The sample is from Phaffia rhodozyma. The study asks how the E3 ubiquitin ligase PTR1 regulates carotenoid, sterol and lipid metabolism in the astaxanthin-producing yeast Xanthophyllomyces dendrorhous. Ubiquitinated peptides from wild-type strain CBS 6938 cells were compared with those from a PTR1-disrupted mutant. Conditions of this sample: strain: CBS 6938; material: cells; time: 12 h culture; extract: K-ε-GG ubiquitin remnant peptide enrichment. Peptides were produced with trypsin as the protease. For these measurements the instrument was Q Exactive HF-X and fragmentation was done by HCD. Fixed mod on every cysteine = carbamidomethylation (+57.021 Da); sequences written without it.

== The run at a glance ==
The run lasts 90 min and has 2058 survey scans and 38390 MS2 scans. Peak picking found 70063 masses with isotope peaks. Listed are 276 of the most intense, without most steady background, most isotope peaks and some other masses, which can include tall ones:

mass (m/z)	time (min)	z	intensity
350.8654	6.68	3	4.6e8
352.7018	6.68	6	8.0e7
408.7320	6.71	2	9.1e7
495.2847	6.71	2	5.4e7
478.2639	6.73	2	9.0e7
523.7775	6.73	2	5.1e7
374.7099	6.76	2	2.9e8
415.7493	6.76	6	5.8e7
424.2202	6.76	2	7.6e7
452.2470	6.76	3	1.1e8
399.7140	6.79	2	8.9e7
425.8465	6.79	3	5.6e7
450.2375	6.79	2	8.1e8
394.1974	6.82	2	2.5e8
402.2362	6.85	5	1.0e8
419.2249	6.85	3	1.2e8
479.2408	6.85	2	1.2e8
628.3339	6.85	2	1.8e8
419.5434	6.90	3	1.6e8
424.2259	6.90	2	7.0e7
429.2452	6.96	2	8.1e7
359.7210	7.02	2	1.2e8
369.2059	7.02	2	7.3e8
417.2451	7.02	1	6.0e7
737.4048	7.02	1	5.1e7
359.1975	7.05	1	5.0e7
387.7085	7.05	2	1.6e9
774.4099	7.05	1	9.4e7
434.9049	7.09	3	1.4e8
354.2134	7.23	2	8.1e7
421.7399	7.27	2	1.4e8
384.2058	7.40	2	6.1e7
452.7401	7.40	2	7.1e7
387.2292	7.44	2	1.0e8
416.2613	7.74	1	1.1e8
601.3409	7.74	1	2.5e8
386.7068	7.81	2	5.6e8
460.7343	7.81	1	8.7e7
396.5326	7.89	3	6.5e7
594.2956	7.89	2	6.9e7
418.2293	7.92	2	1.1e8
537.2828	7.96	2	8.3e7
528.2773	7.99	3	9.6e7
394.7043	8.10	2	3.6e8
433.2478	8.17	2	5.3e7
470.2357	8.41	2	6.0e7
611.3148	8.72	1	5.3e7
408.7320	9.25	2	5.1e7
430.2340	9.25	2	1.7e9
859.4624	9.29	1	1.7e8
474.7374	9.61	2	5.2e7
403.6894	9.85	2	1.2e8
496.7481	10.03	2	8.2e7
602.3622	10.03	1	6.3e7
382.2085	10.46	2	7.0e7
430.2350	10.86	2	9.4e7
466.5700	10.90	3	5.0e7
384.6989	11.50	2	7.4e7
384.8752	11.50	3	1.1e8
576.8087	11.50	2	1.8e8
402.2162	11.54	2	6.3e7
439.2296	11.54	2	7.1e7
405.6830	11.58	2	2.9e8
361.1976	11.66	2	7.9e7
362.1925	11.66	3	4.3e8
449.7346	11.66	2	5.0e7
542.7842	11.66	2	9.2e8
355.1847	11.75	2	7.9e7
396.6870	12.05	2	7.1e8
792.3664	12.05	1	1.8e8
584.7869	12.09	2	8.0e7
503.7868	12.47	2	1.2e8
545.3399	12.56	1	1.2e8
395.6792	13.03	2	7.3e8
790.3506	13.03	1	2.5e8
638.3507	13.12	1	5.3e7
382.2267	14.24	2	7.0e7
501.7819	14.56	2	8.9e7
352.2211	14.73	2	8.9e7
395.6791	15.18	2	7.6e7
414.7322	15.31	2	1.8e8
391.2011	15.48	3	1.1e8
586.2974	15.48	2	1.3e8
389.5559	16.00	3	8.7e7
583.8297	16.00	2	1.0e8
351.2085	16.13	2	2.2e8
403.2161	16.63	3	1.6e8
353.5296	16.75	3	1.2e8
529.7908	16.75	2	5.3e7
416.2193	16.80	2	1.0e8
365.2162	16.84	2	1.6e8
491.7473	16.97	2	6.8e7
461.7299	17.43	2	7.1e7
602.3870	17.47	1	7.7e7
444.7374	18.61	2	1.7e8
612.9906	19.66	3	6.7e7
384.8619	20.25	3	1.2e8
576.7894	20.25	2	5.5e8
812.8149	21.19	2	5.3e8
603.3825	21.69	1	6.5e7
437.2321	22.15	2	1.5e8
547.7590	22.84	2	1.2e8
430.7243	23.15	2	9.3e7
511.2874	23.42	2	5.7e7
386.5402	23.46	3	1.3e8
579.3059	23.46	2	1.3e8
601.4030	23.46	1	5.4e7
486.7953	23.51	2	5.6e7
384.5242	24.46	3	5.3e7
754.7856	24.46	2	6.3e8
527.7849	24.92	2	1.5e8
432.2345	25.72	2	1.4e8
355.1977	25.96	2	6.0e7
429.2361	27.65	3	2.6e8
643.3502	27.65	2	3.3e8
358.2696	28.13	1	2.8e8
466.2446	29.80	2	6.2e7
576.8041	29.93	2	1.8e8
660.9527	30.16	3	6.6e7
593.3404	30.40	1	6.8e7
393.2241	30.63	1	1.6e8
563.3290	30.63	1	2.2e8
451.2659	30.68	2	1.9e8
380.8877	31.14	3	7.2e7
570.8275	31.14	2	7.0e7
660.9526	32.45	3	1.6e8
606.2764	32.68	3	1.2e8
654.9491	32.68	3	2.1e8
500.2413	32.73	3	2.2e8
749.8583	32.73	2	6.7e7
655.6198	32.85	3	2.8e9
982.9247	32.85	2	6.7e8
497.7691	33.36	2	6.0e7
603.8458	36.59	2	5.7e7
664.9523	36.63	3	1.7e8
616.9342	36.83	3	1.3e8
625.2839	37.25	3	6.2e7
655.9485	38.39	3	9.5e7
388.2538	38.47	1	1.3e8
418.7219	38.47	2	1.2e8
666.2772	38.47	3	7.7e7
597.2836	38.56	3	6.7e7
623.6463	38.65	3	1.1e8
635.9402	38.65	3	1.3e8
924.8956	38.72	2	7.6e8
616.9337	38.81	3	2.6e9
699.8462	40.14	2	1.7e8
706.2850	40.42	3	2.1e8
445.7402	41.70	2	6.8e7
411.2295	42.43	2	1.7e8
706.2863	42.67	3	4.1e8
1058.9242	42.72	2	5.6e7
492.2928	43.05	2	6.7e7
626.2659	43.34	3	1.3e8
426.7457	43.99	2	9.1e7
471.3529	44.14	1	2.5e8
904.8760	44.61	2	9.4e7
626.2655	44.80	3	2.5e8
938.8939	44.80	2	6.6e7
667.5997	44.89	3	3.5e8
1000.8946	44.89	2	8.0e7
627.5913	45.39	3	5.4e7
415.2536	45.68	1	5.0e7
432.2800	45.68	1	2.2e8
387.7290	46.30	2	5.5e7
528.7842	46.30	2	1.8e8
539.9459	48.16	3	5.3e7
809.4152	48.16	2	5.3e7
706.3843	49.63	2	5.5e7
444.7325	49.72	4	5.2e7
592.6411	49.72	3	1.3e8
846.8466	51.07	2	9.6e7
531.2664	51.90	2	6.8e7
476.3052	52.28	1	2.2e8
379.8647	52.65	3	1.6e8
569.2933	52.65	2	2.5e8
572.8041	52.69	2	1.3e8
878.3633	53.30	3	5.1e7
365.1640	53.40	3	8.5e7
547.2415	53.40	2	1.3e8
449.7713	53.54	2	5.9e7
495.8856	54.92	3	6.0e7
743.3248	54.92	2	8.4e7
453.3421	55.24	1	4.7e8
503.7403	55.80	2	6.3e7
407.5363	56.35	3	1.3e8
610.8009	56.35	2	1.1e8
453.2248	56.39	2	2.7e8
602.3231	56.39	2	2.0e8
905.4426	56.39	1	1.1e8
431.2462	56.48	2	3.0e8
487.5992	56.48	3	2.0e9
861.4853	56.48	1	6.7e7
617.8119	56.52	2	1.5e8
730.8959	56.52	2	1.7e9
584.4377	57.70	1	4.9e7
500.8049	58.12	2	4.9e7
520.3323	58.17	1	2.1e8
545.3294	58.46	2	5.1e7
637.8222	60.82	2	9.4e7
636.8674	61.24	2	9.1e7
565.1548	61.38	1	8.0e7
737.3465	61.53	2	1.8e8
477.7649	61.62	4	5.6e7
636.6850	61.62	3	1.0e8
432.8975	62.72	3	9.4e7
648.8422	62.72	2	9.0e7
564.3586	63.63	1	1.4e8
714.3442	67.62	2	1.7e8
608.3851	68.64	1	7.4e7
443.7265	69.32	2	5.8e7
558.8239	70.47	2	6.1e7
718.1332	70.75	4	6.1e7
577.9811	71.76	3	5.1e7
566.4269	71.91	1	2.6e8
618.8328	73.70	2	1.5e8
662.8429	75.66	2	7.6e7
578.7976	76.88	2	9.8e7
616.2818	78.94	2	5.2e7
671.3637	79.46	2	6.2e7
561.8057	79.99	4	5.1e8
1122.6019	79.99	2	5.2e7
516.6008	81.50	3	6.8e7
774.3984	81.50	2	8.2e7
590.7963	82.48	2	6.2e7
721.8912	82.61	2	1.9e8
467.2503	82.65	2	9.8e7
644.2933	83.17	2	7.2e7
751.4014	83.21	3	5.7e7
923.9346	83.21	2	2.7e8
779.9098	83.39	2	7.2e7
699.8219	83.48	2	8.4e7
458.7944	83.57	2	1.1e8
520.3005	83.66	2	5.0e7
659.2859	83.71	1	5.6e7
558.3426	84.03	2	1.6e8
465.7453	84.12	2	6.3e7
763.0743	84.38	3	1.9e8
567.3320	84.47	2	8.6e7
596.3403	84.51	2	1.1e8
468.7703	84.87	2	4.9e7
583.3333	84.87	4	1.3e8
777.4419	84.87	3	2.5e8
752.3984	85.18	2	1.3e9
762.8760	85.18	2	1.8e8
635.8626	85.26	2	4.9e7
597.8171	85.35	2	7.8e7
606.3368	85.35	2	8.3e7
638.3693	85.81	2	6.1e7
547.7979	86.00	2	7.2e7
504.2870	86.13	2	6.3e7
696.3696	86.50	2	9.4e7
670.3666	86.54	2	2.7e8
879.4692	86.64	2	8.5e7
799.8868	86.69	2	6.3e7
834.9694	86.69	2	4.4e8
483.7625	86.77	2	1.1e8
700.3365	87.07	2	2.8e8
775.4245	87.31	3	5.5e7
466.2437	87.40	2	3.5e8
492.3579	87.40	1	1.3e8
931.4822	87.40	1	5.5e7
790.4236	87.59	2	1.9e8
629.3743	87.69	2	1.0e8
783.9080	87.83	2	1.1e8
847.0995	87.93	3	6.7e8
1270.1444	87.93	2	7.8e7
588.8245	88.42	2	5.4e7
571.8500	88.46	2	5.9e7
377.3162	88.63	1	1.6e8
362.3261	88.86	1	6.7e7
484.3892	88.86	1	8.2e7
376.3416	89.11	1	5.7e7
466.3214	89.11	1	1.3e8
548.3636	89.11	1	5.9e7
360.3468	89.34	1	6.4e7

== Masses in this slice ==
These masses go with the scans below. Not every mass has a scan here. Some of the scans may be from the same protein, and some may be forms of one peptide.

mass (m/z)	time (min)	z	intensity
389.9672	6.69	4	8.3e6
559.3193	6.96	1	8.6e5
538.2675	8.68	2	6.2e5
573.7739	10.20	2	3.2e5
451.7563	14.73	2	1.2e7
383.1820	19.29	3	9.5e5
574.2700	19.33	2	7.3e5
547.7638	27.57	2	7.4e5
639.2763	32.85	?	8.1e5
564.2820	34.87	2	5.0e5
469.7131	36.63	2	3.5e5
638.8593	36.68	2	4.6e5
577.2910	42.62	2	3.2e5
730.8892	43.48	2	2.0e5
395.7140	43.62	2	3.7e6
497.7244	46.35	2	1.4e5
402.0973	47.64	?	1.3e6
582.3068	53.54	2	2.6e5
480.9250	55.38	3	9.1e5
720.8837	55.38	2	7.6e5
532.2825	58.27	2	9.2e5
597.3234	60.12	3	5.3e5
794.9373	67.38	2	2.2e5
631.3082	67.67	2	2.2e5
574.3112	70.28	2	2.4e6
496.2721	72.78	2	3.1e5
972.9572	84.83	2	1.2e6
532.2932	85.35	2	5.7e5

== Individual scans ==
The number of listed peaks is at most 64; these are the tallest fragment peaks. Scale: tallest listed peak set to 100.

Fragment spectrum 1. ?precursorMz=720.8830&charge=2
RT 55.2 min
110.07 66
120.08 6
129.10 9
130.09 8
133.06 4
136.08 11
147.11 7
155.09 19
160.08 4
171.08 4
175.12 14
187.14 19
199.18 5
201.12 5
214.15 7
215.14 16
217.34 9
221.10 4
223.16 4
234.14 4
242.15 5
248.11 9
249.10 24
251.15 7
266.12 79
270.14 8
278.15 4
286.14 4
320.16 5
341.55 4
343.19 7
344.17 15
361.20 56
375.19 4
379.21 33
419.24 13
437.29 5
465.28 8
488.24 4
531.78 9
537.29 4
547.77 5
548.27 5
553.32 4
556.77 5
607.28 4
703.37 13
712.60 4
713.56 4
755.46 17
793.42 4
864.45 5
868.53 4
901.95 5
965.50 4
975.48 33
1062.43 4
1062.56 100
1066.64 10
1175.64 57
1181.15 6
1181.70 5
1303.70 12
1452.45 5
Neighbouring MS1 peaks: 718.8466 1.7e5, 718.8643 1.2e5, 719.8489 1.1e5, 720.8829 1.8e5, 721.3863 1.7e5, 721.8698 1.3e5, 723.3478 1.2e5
Fragment matches:
110.07: imm H
120.08: imm F
175.12: y1
201.12: internal SI
214.15: internal QL-CO
242.15: internal QL
248.11: b2-H2O
249.10: b2-NH3
266.12: b2
270.14: internal PTA
361.20: b3-H2O
375.19: internal SSSI
379.21: b3
419.24: y3
531.78: y10 2+
793.42: y7
864.45: y8
965.50: y9
1062.56: y10
1175.64: y11
1303.70: y12
Possible peptides:
* HQLPTASSSIPFR (99%)
Source protein: NAD(+) diphosphatase (A0A0F7SYX7, Phaffia rhodozyma)

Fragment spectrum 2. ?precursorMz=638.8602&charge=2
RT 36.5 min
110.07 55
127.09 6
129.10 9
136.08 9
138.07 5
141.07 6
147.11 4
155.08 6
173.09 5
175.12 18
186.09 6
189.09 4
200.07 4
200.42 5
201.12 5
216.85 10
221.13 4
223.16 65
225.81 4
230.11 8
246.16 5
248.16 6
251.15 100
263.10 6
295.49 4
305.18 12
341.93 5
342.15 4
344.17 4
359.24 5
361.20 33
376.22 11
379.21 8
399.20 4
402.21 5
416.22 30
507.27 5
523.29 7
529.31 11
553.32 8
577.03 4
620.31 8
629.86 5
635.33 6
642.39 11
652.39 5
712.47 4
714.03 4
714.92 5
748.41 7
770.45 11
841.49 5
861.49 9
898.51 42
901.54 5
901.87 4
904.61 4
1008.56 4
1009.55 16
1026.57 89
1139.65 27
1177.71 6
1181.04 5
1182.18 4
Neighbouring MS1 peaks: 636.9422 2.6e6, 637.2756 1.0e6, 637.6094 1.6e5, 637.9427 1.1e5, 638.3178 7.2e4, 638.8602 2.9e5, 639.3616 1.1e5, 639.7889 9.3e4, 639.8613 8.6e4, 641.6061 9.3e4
Fragment matches:
110.07: imm H
175.12: y1
186.09: internal QG
223.16: a2
251.15: b2
361.20: b3-H2O
379.21: b3
399.20: y4-NH3
416.22: y4
507.27: b5
523.29: b10 2+
529.31: y5
629.86: parent-H2O 2+
635.33: b6
642.39: y6
748.41: b7
770.45: y7
841.49: y8
861.49: b8
898.51: y9
1008.56: y10-H2O
1009.55: y10-NH3
1026.57: y10
1139.65: y11
Possible peptides:
* HLQGAQILPSGR (99%)
Source protein: NAD(+) diphosphatase (A0A0F7SYX7, Phaffia rhodozyma)

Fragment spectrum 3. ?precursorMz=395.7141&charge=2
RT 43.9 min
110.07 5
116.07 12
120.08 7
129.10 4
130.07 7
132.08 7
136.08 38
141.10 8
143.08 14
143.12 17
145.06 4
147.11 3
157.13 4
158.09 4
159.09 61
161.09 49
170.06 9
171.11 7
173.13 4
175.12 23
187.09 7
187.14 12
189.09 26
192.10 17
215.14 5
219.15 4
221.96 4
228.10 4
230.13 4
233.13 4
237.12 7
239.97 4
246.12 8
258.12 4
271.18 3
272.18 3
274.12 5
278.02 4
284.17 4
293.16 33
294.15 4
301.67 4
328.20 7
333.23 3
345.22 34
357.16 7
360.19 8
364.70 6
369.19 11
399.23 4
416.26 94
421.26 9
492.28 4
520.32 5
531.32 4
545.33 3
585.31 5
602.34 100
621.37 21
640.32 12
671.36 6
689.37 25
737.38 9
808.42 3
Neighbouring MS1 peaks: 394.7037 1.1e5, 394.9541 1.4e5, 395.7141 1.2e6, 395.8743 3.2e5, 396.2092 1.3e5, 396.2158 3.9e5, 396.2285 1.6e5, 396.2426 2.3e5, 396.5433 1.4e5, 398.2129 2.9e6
Fragment matches:
143.12: internal GL-CO
158.09: y1-NH3
159.09: imm W
161.09: a2
171.11: internal GL
175.12: y1
189.09: b2
230.13: internal WA-CO
246.12: internal SW-CO
258.12: internal WA
271.18: y2-NH3
274.12: internal SW
293.16: y5-NH3 2+
301.67: y5 2+
328.20: y3-NH3
345.22: y3
357.16: b3-H2O
399.23: y4-NH3
416.26: y4
585.31: y5-NH3
602.34: y5
671.36: y6-H2O
689.37: y6
Possible peptides:
* TSWAGLR (99%)
Source protein: Mannosyl-oligosaccharide glucosidase (A0A0F7SFA3, Phaffia rhodozyma)

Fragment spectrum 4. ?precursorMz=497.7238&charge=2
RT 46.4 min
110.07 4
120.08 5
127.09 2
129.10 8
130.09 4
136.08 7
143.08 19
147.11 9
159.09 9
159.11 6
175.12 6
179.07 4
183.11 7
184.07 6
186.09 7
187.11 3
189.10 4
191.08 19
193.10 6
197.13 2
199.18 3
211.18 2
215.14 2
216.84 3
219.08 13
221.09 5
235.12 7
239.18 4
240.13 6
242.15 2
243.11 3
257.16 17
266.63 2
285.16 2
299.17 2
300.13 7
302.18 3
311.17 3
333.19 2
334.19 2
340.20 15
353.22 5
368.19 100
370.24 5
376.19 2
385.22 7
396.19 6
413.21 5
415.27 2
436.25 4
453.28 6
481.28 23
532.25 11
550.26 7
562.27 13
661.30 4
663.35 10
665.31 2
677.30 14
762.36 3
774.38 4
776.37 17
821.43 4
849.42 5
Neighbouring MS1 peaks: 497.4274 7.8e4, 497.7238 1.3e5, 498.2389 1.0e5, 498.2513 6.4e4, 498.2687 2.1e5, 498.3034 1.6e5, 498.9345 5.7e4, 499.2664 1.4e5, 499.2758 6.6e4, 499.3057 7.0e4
Fragment matches:
159.09: imm W
175.12: y1
191.08: a2
219.08: b2
376.19: y3
562.27: y4
677.30: y5
776.37: y6
Possible peptides:
* SMVDWNSR (99%)
Source protein: NAD(+) diphosphatase (A0A0F7SYX7, Phaffia rhodozyma)

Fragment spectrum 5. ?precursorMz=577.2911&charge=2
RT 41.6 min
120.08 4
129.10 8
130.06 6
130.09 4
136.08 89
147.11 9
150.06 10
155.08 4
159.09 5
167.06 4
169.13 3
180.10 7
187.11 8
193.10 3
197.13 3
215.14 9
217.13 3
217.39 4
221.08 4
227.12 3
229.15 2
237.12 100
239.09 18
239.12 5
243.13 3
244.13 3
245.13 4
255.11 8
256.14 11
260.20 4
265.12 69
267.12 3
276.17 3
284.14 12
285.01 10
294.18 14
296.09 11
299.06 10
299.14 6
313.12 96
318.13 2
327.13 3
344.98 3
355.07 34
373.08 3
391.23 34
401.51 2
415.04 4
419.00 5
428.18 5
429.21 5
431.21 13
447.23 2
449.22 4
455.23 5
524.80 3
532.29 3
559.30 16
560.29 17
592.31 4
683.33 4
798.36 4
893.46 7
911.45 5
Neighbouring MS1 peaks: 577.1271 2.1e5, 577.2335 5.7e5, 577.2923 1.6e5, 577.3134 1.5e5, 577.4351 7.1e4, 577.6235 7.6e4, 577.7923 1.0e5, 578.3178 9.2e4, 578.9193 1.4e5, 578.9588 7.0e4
Fragment matches:
129.10: y1-H2O
130.09: y1-NH3
136.08: imm Y
147.11: y1
215.14: a2
243.13: b2
683.33: y6
798.36: y7
911.45: y8
Possible peptides:
* EILDTSYGQK (90%)
Source protein: (2E,6E)-farnesyl diphosphate synthase (A0A0F7SU29, Phaffia rhodozyma)

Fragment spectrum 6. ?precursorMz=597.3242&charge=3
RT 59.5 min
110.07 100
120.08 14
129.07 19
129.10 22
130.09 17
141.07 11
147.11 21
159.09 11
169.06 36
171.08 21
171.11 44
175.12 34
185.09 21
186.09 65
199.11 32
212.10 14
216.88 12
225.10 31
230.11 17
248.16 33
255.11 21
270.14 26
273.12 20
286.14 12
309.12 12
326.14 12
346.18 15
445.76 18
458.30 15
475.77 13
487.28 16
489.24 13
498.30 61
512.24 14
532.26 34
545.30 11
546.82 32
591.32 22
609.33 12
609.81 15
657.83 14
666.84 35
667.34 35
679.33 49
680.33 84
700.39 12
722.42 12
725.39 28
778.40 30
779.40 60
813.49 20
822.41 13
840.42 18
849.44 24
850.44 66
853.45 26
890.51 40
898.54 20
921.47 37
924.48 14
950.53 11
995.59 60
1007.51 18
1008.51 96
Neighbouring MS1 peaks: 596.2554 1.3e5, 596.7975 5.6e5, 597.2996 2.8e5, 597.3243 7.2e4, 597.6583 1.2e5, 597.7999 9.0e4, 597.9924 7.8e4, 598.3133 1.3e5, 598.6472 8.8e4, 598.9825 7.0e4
Fragment matches:
110.07: imm H
129.10: y1-H2O
130.09: y1-NH3
147.11: y1
225.10: b2
248.16: y2
458.30: y4
475.77: y8 2+
489.24: b9 2+
512.24: b5
591.32: parent-H2O 3+
609.81: b11 2+
657.83: b12-H2O 2+
666.84: b12 2+
667.34: b12 2+ iso1
700.39: y6
813.49: y7
822.41: b8-H2O
840.42: b8
950.53: y8
Possible peptides:
* HSSSLLSQHLQNPLTK (99%)
Source protein: NAD(+) diphosphatase (A0A0F7SYX7, Phaffia rhodozyma)
Probable co-eluting peptide: GQSAAVFWNGR, 2+, precursor 596.80. Ions: y1 175.12, b2 186.09, b3 273.12, y3 346.18, y4 532.26, y5 679.33, y6 778.40, y7 849.44, y9 1007.51

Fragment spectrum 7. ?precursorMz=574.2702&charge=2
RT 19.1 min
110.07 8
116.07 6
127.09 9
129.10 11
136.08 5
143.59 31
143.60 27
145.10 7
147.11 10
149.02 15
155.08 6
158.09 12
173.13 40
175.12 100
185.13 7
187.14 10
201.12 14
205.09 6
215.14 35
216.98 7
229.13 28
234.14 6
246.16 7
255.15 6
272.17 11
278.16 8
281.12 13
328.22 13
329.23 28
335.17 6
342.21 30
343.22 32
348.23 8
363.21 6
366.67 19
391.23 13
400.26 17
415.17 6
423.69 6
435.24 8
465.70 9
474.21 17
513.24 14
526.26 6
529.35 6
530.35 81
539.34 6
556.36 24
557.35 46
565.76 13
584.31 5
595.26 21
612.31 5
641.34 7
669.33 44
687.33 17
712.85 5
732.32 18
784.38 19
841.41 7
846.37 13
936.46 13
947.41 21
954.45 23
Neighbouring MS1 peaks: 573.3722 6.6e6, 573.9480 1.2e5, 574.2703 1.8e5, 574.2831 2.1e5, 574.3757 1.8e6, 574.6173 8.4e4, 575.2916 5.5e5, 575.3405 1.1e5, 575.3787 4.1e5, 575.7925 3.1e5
Fragment matches:
110.07: imm H
136.08: imm Y
158.09: y1-NH3
173.13: a2
175.12: y1
201.12: b2
255.15: y2-NH3
272.17: y2
366.67: y5 2+
415.17: y6-NH3 2+
423.69: y6 2+
435.24: y3
465.70: y7-NH3 2+
474.21: y7 2+
565.76: parent-NH3 2+
595.26: y4
732.32: y5
846.37: y6
947.41: y7
Possible peptides:
* SLTNHCYPR (99%)
Source protein: NAD(+) diphosphatase (A0A0F7SYX7, Phaffia rhodozyma)

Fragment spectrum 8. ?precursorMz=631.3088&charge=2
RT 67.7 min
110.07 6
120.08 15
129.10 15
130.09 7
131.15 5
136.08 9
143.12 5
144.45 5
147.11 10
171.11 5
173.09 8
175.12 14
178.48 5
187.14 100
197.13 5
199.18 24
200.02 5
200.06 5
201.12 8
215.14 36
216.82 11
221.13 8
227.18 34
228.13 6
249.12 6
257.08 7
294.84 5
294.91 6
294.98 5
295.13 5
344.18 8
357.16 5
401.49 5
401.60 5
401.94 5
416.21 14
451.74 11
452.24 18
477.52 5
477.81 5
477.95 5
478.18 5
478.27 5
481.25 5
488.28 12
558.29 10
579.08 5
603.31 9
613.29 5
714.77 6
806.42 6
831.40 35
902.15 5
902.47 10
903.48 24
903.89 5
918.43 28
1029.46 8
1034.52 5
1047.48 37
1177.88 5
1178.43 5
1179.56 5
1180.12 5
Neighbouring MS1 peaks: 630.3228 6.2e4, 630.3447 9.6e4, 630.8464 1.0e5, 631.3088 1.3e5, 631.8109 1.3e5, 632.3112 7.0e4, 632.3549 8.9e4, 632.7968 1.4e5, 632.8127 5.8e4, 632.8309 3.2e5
Fragment matches:
175.12: y1
187.14: a2
197.13: b2-H2O
215.14: b2
344.18: b3
416.21: y7 2+
488.28: y4
603.31: y5
831.40: y7
918.43: y8
1029.46: y9-H2O
1047.48: y9
Possible peptides:
* TLESPMDLAER (99%)
Source protein: Acetyl-CoA transporter (A0A0F7SEB8, Phaffia rhodozyma)

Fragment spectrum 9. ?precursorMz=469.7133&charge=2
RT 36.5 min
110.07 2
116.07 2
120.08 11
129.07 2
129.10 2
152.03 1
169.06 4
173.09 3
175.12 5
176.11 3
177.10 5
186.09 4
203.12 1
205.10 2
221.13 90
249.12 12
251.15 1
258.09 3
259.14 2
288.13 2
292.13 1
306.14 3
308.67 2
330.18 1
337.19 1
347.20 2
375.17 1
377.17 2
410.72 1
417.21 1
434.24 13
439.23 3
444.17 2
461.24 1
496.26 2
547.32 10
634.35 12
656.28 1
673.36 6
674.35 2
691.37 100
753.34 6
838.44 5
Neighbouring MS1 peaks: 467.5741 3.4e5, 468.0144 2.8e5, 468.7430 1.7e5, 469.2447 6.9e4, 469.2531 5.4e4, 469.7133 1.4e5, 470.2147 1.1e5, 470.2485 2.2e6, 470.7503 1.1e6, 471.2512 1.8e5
Fragment matches:
129.10: y1-H2O
169.06: b2-NH3
186.09: b2
377.17: y5 2+
496.26: y3
656.28: y4
753.34: y5
Possible peptides:
* GQPCWYK (90%)
Source protein: (2E,6E)-farnesyl diphosphate synthase (A0A0F7SU29, Phaffia rhodozyma)
Probable co-eluting peptide: TFGSLSATR, 2+, precursor 470.25. Ions: y1 175.12, b2 249.12, b3 306.14, y3 347.20, y4 434.24, y5 547.32, y6 634.35, y7 691.37, y8 838.44

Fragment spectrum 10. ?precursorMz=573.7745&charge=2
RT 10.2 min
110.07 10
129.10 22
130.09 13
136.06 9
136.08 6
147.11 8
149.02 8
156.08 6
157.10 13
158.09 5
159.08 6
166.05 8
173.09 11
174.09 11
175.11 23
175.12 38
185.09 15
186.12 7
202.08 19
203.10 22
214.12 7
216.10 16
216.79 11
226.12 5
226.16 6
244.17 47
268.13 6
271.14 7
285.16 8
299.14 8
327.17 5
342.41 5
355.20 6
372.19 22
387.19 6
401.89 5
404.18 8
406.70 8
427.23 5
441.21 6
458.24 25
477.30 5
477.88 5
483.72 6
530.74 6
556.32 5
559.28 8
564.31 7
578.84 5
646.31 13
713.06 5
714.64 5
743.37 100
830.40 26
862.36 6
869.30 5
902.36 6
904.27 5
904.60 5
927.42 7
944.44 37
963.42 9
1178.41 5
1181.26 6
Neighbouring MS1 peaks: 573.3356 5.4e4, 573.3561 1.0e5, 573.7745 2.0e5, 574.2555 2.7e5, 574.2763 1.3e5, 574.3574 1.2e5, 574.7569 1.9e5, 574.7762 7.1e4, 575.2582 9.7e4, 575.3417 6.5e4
Fragment matches:
158.09: y1-NH3
174.09: internal NS-CO
175.11: a2
175.12: y1
185.09: b2-H2O
202.08: internal NS
203.10: b2
216.10: internal TN
271.14: y5-H2O 2+
299.14: b3-H2O
372.19: y7 2+
404.18: b4
406.70: y8-H2O 2+
441.21: y4-NH3
458.24: y4
559.28: y5
646.31: y6
743.37: y7
830.40: y8
927.42: y9-NH3
944.44: y9
Possible peptides:
* TTNSPSTPADR (99%)
Source protein: Chromatin remodeling complex WSTF-ISWI, small subunit (A0A0F7SSQ8, Phaffia rhodozyma)

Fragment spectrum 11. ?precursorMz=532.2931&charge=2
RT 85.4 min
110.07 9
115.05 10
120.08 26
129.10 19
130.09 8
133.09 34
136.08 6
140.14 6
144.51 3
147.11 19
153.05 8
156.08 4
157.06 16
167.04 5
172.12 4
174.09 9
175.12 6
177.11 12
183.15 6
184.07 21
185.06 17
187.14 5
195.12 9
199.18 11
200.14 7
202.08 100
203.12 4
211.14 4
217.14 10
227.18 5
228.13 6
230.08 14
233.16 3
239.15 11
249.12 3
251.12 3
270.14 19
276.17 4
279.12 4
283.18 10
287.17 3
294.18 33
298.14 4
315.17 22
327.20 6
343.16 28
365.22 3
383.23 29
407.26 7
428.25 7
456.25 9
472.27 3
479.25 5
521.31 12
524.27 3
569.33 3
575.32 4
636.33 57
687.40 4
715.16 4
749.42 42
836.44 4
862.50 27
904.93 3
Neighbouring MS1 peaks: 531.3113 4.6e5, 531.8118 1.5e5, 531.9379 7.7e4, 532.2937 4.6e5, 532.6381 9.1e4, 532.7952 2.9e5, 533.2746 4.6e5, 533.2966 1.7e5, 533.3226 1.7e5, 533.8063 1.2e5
Fragment matches:
120.08: imm F
129.10: y1-H2O
130.09: y1-NH3
147.11: y1
174.09: a2
184.07: b2-H2O
185.06: b2-NH3
199.18: internal LI-CO
200.14: internal NL-CO
202.08: b2
227.18: internal LI
228.13: internal NL
230.08: internal DN
276.17: y2-H2O
287.17: a3
294.18: y2
298.14: b3-NH3
315.17: b3
343.16: internal IDN
407.26: y3
428.25: b4
456.25: internal NLID
521.31: y4
636.33: y5
749.42: y6
862.50: y7
Possible peptides:
* SNLIDNIFK (99%)
Source protein: Mannosyl-oligosaccharide glucosidase (A0A0F7SFA3, Phaffia rhodozyma)

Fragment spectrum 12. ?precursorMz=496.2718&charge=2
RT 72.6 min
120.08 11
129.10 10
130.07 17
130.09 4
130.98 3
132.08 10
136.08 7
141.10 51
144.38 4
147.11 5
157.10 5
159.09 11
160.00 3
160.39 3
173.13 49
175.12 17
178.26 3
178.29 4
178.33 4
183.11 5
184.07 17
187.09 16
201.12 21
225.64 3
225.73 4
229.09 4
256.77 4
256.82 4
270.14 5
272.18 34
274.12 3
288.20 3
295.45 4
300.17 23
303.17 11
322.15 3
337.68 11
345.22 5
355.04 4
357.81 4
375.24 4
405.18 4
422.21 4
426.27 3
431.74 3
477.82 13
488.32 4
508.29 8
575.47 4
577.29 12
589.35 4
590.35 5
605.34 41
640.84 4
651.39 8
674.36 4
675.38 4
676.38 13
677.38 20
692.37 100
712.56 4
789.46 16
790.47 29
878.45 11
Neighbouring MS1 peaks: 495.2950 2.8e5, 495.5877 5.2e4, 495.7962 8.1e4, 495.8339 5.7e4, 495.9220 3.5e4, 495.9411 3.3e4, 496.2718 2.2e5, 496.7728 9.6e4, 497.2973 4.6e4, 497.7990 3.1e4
Fragment matches:
136.08: imm Y
159.09: imm W
175.12: y1
272.18: a2
288.20: y2
300.17: b2
303.17: y5 2+
337.68: y6-H2O 2+
345.22: y3
405.18: internal SPYG
508.29: y4
605.34: y5
674.36: y6-H2O
692.37: y6
878.45: y7
Possible peptides:
* LWSPYGIR (99%)
Source protein: Mannosyl-oligosaccharide glucosidase (A0A0F7SFA3, Phaffia rhodozyma)

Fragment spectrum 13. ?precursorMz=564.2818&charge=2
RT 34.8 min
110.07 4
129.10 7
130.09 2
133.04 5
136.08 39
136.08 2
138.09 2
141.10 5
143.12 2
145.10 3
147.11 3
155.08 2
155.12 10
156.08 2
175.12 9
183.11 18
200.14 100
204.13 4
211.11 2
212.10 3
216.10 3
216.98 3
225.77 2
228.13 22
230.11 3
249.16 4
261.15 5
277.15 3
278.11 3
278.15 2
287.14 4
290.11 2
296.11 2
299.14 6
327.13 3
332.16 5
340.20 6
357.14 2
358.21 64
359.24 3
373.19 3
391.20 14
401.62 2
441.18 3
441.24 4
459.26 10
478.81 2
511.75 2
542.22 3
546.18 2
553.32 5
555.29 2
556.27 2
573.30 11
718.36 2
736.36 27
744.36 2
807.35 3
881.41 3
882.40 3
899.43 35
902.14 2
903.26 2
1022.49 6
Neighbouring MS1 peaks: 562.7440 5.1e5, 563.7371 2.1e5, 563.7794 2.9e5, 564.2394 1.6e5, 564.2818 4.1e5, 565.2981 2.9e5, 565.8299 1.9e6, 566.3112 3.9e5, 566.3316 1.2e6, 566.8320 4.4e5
Fragment matches:
129.10: y1-H2O
130.09: y1-NH3
136.08: imm Y
147.11: y1
155.08: internal PG
200.14: a2
204.13: y2
211.11: b2-NH3
212.10: internal PGG
216.10: internal NT
228.13: b2
249.16: internal LY-CO
261.15: y3
277.15: internal LY
278.11: internal YN
299.14: internal YY-CO
327.13: internal YY
340.20: y4-H2O
358.21: y4
373.19: b3-H2O
391.20: b3
441.18: internal YYN
441.24: y5-H2O
459.26: y5
542.22: internal YYNT
555.29: y6-H2O
556.27: y6-NH3
573.30: y6
718.36: y7-H2O
736.36: y7
881.41: y8-H2O
882.40: y8-NH3
899.43: y8
Possible peptides:
* NLYYNTPGGK at M+1 (99%)
Source protein: (2E,6E)-farnesyl diphosphate synthase (A0A0F7SU29, Phaffia rhodozyma)

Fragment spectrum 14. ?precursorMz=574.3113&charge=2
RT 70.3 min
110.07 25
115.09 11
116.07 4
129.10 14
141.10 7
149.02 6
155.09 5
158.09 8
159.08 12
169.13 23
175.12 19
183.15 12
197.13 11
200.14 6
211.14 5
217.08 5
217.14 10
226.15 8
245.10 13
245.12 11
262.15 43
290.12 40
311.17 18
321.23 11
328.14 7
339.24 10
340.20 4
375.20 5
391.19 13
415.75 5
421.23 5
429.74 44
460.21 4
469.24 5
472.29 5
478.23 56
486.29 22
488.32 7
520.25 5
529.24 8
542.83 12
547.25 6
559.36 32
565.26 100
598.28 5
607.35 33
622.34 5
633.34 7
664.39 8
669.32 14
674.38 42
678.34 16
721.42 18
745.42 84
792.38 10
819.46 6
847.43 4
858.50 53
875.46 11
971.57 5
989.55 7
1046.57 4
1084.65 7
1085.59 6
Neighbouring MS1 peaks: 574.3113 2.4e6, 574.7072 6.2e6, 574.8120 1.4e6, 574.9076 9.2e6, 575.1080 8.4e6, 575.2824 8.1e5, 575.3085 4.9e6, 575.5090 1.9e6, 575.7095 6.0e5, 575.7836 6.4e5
Fragment matches:
158.09: y1-NH3
159.08: b2
175.12: y1
290.12: b3
488.32: y4
559.36: y5
674.38: y6
745.42: y7
858.50: y8
989.55: y9
1046.57: y10
Possible peptides:
* TGMLADASIIR (99%)
Source protein: Phosphomethylpyrimidine kinase (A0A0F7SIK5, Phaffia rhodozyma)

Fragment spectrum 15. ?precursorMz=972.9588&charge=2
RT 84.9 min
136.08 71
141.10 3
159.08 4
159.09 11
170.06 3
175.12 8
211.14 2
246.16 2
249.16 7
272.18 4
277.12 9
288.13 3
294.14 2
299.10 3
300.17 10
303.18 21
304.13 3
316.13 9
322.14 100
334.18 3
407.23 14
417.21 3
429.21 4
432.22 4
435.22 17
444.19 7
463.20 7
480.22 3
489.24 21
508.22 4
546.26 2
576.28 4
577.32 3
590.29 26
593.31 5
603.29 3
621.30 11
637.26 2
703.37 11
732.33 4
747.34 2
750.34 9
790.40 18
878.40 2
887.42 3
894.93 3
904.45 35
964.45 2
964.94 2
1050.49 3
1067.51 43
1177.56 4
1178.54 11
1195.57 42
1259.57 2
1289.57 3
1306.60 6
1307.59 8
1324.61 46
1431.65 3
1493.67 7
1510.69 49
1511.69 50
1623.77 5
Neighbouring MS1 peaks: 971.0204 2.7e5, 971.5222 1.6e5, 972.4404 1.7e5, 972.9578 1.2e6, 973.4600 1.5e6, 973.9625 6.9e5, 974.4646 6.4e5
Fragment matches:
136.08: imm Y
159.08: b2
159.09: imm W
175.12: y1
246.16: y2
272.18: internal IW-CO
288.13: internal WE-CO
294.14: a3
300.17: internal IW
303.18: y3
304.13: b3-H2O
316.13: internal WE
322.14: b3
334.18: internal GYI
407.23: a4
417.21: b4-H2O
429.21: internal IWE
432.22: y4
435.22: b4
444.19: internal WEQ
489.24: y5
590.29: y6
593.31: a5
603.29: b5-H2O
621.30: b5
703.37: y7
732.33: b6-H2O
747.34: y13-NH3 2+
750.34: b6
790.40: y8
878.40: b7
887.42: y9-NH3
904.45: y9
1050.49: y10-NH3
1067.51: y10
1177.56: y11-H2O
1178.54: y11-NH3
1195.57: y11
1306.60: y12-H2O
1307.59: y12-NH3
1324.61: y12
1493.67: y13-NH3
1510.69: y13
1511.69: y13 iso1
1623.77: y14
Possible peptides:
* TGYIWEQYNSLTGEGAR (99%)
Source protein: Mannosyl-oligosaccharide glucosidase (A0A0F7SFA3, Phaffia rhodozyma)

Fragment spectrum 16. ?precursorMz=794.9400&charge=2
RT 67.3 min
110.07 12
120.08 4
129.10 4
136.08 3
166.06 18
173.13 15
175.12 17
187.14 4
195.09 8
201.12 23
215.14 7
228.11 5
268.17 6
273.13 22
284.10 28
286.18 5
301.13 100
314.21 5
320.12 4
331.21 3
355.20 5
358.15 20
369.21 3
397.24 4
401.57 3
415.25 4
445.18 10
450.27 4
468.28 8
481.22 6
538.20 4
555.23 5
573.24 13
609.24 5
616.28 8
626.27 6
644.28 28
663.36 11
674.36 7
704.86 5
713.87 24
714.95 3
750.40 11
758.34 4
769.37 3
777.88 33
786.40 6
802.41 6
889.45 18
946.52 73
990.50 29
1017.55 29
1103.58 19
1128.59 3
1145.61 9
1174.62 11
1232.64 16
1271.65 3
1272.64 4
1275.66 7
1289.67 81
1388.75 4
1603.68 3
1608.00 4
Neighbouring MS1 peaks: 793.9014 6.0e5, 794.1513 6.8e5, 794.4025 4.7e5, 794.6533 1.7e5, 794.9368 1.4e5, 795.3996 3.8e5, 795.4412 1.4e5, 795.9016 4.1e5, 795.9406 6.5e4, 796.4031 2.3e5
Fragment matches:
173.13: a2
175.12: y1
201.12: b2
268.17: internal LTA-H2O
286.18: internal LTA
314.21: b3
331.21: y3
397.24: b4-H2O
415.25: b4
468.28: b5-H2O
674.36: y6
802.41: y7
889.45: y8
990.50: y9
1103.58: y10
1174.62: y11
1275.66: y12
1388.75: y13
Possible peptides:
* TVLTALTSQNTQGVR (99%)
Source protein: Phosphomethylpyrimidine kinase (A0A0F7SIK5, Phaffia rhodozyma)

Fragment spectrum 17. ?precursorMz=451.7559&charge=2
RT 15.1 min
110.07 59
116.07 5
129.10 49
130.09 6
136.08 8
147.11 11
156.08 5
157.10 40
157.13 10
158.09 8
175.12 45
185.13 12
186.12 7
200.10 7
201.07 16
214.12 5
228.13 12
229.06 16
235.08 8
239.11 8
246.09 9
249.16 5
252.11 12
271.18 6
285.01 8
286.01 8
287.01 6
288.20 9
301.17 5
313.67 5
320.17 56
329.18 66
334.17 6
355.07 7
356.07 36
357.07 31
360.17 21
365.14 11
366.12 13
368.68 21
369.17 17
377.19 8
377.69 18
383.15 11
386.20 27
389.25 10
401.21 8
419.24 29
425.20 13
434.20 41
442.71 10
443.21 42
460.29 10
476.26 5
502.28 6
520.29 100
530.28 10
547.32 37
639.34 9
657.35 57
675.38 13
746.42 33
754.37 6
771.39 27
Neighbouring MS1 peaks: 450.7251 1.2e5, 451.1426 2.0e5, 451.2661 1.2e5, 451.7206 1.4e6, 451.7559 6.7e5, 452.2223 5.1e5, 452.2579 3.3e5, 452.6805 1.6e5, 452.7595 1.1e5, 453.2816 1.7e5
Fragment matches: none made
Possible peptides: not identified

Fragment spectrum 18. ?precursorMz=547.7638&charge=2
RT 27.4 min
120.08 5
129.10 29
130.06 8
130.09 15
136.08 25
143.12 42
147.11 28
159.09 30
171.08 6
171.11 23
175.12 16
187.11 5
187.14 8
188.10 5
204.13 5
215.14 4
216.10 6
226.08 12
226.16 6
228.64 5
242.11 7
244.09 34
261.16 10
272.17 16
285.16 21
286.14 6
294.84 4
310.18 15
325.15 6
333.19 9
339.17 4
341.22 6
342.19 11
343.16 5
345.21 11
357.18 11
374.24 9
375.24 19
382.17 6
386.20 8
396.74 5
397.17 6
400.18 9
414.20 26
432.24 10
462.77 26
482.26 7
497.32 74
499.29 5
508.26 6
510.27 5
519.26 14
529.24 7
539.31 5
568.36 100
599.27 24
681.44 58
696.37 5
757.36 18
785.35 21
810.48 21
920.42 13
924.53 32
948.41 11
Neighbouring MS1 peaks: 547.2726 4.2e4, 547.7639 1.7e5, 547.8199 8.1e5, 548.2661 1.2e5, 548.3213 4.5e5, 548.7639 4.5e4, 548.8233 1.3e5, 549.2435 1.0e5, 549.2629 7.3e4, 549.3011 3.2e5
Fragment matches:
129.10: y1-H2O
130.09: y1-NH3
136.08: imm Y
147.11: y1
159.09: imm W
310.18: y2
342.19: b3
599.27: b5
757.36: a6
785.35: b6
920.42: a7
948.41: b7
Possible peptides:
* RGQPCWYK (90%)
Source protein: (2E,6E)-farnesyl diphosphate synthase (A0A0F7SU29, Phaffia rhodozyma)
Probable co-eluting peptide: GINEIAPKPR, 2+, precursor 547.82. Ions: b2 171.11, y1 175.12, y2 272.17, b3 285.16, b4 414.20, y4 497.32, y5 568.36, y6 681.44, y7 810.48, y8 924.53

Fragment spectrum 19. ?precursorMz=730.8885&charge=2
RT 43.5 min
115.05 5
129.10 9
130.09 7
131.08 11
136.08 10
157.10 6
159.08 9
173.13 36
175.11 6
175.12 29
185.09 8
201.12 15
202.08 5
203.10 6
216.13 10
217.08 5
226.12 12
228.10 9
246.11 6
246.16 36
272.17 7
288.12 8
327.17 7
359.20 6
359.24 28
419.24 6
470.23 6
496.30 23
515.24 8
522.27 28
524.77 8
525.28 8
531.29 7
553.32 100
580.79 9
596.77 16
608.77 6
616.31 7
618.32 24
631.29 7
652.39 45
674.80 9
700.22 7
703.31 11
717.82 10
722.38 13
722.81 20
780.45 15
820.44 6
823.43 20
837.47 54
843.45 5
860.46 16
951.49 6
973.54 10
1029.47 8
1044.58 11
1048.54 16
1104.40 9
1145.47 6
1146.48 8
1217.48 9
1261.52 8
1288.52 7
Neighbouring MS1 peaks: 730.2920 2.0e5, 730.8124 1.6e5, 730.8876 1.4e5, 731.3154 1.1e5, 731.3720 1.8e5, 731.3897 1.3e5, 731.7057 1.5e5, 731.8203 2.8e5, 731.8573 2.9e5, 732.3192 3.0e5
Fragment matches:
173.13: a2
175.12: y1
201.12: b2
272.17: y2
288.12: internal SEA
359.20: y3
470.23: b5-H2O
531.29: y5
618.32: y6
860.46: y7
973.54: y8
1044.58: y9
Possible peptides:
* SLSEALK[GG]STASPR (99%)
Source protein: Phosphomethylpyrimidine kinase (A0A0F7SIK5, Phaffia rhodozyma)

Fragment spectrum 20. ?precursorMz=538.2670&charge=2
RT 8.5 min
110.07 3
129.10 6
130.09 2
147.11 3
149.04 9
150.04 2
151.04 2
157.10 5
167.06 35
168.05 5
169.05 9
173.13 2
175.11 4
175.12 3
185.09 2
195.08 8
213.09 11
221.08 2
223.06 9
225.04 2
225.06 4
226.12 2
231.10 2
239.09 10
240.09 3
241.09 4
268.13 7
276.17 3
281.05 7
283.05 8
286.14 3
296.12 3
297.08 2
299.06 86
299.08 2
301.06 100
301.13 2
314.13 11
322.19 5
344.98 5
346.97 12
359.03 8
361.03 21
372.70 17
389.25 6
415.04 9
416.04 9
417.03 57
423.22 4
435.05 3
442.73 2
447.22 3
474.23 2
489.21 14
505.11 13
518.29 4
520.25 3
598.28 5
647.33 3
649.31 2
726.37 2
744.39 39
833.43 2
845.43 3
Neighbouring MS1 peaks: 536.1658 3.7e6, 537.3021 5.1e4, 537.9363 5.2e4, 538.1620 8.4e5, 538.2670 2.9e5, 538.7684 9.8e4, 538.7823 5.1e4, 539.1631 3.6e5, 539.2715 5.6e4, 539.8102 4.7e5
Fragment matches:
129.10: y1-H2O
130.09: y1-NH3
147.11: y1
213.09: b2-H2O
231.10: b2
314.13: b3-H2O
372.70: y5 2+
389.25: y2
423.22: y6 2+
518.29: y3
647.33: y4
726.37: y5-H2O
744.39: y5
845.43: y6
Possible peptides:
* [Acetyl]-STTPEEK[GG]K (99%)
Source protein: (2E,6E)-farnesyl diphosphate synthase (A0A0F7SU29, Phaffia rhodozyma)

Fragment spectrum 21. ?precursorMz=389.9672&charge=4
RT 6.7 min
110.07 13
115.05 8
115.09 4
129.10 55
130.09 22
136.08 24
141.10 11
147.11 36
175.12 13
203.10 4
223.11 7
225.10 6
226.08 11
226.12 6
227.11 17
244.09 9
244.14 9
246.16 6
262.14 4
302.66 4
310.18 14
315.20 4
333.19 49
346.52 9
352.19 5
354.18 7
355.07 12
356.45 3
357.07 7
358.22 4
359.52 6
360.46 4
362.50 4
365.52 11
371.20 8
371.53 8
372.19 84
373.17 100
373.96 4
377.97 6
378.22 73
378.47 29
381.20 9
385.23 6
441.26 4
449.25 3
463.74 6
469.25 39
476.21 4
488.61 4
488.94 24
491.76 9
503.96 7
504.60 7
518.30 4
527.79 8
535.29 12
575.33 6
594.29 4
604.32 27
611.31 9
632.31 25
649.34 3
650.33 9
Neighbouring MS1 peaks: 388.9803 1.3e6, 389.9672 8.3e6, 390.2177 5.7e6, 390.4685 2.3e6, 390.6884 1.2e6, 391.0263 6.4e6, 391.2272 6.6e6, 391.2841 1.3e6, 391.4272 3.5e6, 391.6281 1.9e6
Fragment matches: none made
Possible peptides: no peptide assigned

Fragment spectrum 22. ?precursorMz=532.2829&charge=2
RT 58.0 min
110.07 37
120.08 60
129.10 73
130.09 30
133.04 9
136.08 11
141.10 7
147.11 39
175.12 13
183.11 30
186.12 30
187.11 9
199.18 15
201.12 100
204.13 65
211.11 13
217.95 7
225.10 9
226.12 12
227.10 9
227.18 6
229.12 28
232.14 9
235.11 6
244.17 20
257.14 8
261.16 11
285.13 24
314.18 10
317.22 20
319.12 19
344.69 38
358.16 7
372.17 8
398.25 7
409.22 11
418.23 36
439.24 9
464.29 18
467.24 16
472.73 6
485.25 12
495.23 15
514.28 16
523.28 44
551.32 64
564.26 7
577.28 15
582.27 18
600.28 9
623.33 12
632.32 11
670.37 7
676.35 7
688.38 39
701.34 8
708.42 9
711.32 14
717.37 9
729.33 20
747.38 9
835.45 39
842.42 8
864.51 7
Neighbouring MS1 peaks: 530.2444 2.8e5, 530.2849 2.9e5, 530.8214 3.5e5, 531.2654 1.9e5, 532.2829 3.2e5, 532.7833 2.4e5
Fragment matches:
110.07: imm H
120.08: imm F
129.10: y1-H2O
130.09: y1-NH3
147.11: y1
186.12: y2-H2O
187.11: y2-NH3
201.12: a2
204.13: y2
211.11: b2-H2O
225.10: internal HS
229.12: b2
235.11: internal SF
257.14: internal FH-CO
285.13: internal FH
317.22: y3
344.69: y6 2+
372.17: internal FHS
409.22: y7-H2O 2+
418.23: y7 2+
464.29: y4
485.25: internal HSFL
495.23: b4-H2O
523.28: parent-H2O 2+
551.32: y5
582.27: b5-H2O
600.28: b5
670.37: y6-H2O
688.38: y6
729.33: b6-H2O
835.45: y7
842.42: b7-H2O
Possible peptides:
* EVFHSFLGK (99%)
Source protein: (2E,6E)-farnesyl diphosphate synthase (A0A0F7SU29, Phaffia rhodozyma)

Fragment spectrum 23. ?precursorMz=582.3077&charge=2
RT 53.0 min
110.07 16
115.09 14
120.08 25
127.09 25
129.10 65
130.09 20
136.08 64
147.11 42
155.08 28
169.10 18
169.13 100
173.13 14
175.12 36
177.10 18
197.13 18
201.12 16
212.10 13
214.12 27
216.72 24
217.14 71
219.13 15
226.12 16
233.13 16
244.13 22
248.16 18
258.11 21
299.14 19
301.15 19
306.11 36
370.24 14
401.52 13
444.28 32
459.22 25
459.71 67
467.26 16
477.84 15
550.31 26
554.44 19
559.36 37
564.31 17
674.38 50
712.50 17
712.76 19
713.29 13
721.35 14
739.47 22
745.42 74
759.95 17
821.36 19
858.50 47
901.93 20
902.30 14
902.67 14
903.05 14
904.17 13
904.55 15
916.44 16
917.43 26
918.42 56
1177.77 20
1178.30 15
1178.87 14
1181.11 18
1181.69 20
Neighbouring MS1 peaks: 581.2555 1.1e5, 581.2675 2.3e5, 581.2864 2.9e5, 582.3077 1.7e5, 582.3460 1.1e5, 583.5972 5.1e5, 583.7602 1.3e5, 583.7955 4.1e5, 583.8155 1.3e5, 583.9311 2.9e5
Compared with scan 14, this peptide measures about 15.99 Da heavier. Recurring here: scan 14's y1, y5, y6, y7 and y8. Moved by the same mass: that scan's b3 to 306.11.
Fragment matches:
175.12: y1
306.11: b3
550.31: parent-CH4SO 2+
559.36: y5
674.38: y6
745.42: y7
858.50: y8
Possible peptides:
* TGM[Oxidation]LADASIIR (99%)
Source protein: Phosphomethylpyrimidine kinase (A0A0F7SIK5, Phaffia rhodozyma)

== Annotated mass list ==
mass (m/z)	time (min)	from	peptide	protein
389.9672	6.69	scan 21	not assigned	-
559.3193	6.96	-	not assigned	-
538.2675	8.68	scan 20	[Acetyl]-STTPEEK[GG]K	(2E,6E)-farnesyl diphosphate synthase (A0A0F7SU29)
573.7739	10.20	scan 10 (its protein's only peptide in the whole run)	TTNSPSTPADR	Chromatin remodeling complex WSTF-ISWI, small subunit (A0A0F7SSQ8) (rests on one peptide)
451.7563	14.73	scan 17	not assigned	-
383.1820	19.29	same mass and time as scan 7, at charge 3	SLTNHCYPR	NAD(+) diphosphatase (A0A0F7SYX7)
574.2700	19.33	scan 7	SLTNHCYPR	NAD(+) diphosphatase (A0A0F7SYX7)
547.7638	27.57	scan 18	RGQPCWYK	(2E,6E)-farnesyl diphosphate synthase (A0A0F7SU29)
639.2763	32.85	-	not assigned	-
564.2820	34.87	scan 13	NLYYNTPGGK at M+1	(2E,6E)-farnesyl diphosphate synthase (A0A0F7SU29)
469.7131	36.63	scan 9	GQPCWYK	(2E,6E)-farnesyl diphosphate synthase (A0A0F7SU29)
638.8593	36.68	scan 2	HLQGAQILPSGR	NAD(+) diphosphatase (A0A0F7SYX7)
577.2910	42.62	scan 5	EILDTSYGQK	(2E,6E)-farnesyl diphosphate synthase (A0A0F7SU29)
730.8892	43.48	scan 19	SLSEALK[GG]STASPR	Phosphomethylpyrimidine kinase (A0A0F7SIK5)
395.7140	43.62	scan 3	TSWAGLR	Mannosyl-oligosaccharide glucosidase (A0A0F7SFA3)
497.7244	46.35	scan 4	SMVDWNSR	NAD(+) diphosphatase (A0A0F7SYX7)
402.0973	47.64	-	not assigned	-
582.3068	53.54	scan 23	TGM[Oxidation]LADASIIR	Phosphomethylpyrimidine kinase (A0A0F7SIK5)
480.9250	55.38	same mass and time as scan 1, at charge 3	HQLPTASSSIPFR	NAD(+) diphosphatase (A0A0F7SYX7)
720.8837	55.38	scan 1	HQLPTASSSIPFR	NAD(+) diphosphatase (A0A0F7SYX7)
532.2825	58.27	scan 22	EVFHSFLGK	(2E,6E)-farnesyl diphosphate synthase (A0A0F7SU29)
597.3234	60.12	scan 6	HSSSLLSQHLQNPLTK	NAD(+) diphosphatase (A0A0F7SYX7)
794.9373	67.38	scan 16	TVLTALTSQNTQGVR	Phosphomethylpyrimidine kinase (A0A0F7SIK5)
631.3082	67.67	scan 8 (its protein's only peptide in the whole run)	TLESPMDLAER	Acetyl-CoA transporter (A0A0F7SEB8) (rests on one peptide)
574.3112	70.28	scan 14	TGMLADASIIR	Phosphomethylpyrimidine kinase (A0A0F7SIK5)
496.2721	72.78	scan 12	LWSPYGIR	Mannosyl-oligosaccharide glucosidase (A0A0F7SFA3)
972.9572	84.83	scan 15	TGYIWEQYNSLTGEGAR	Mannosyl-oligosaccharide glucosidase (A0A0F7SFA3)
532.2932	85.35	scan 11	SNLIDNIFK	Mannosyl-oligosaccharide glucosidase (A0A0F7SFA3)

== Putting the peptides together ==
- Scans 1, 2, 4, 6 and 7: 5 peptides of NAD(+) diphosphatase (A0A0F7SYX7, Phaffia rhodozyma). These scans cover residues 77-92, 138-149, 242-249, 290-298 and 433-445 of its 479 residues.
- Scans 3, 11, 12 and 15: 4 peptides of Mannosyl-oligosaccharide glucosidase (A0A0F7SFA3, Phaffia rhodozyma). These scans cover residues 223-229, 718-725, 781-789 and 794-810 of its 829 residues.
- Scans 5, 9, 13, 18, 20 and 22: 6 peptides of (2E,6E)-farnesyl diphosphate synthase (A0A0F7SU29, Phaffia rhodozyma). These scans cover residues 2-9, 46-55, 112-119, 283-292 and 341-349 of its 355 residues.
- Scans 14, 16, 19 and 23: 3 peptides of Phosphomethylpyrimidine kinase (A0A0F7SIK5, Phaffia rhodozyma). These scans cover residues 35-49 and 77-100 of its 574 residues.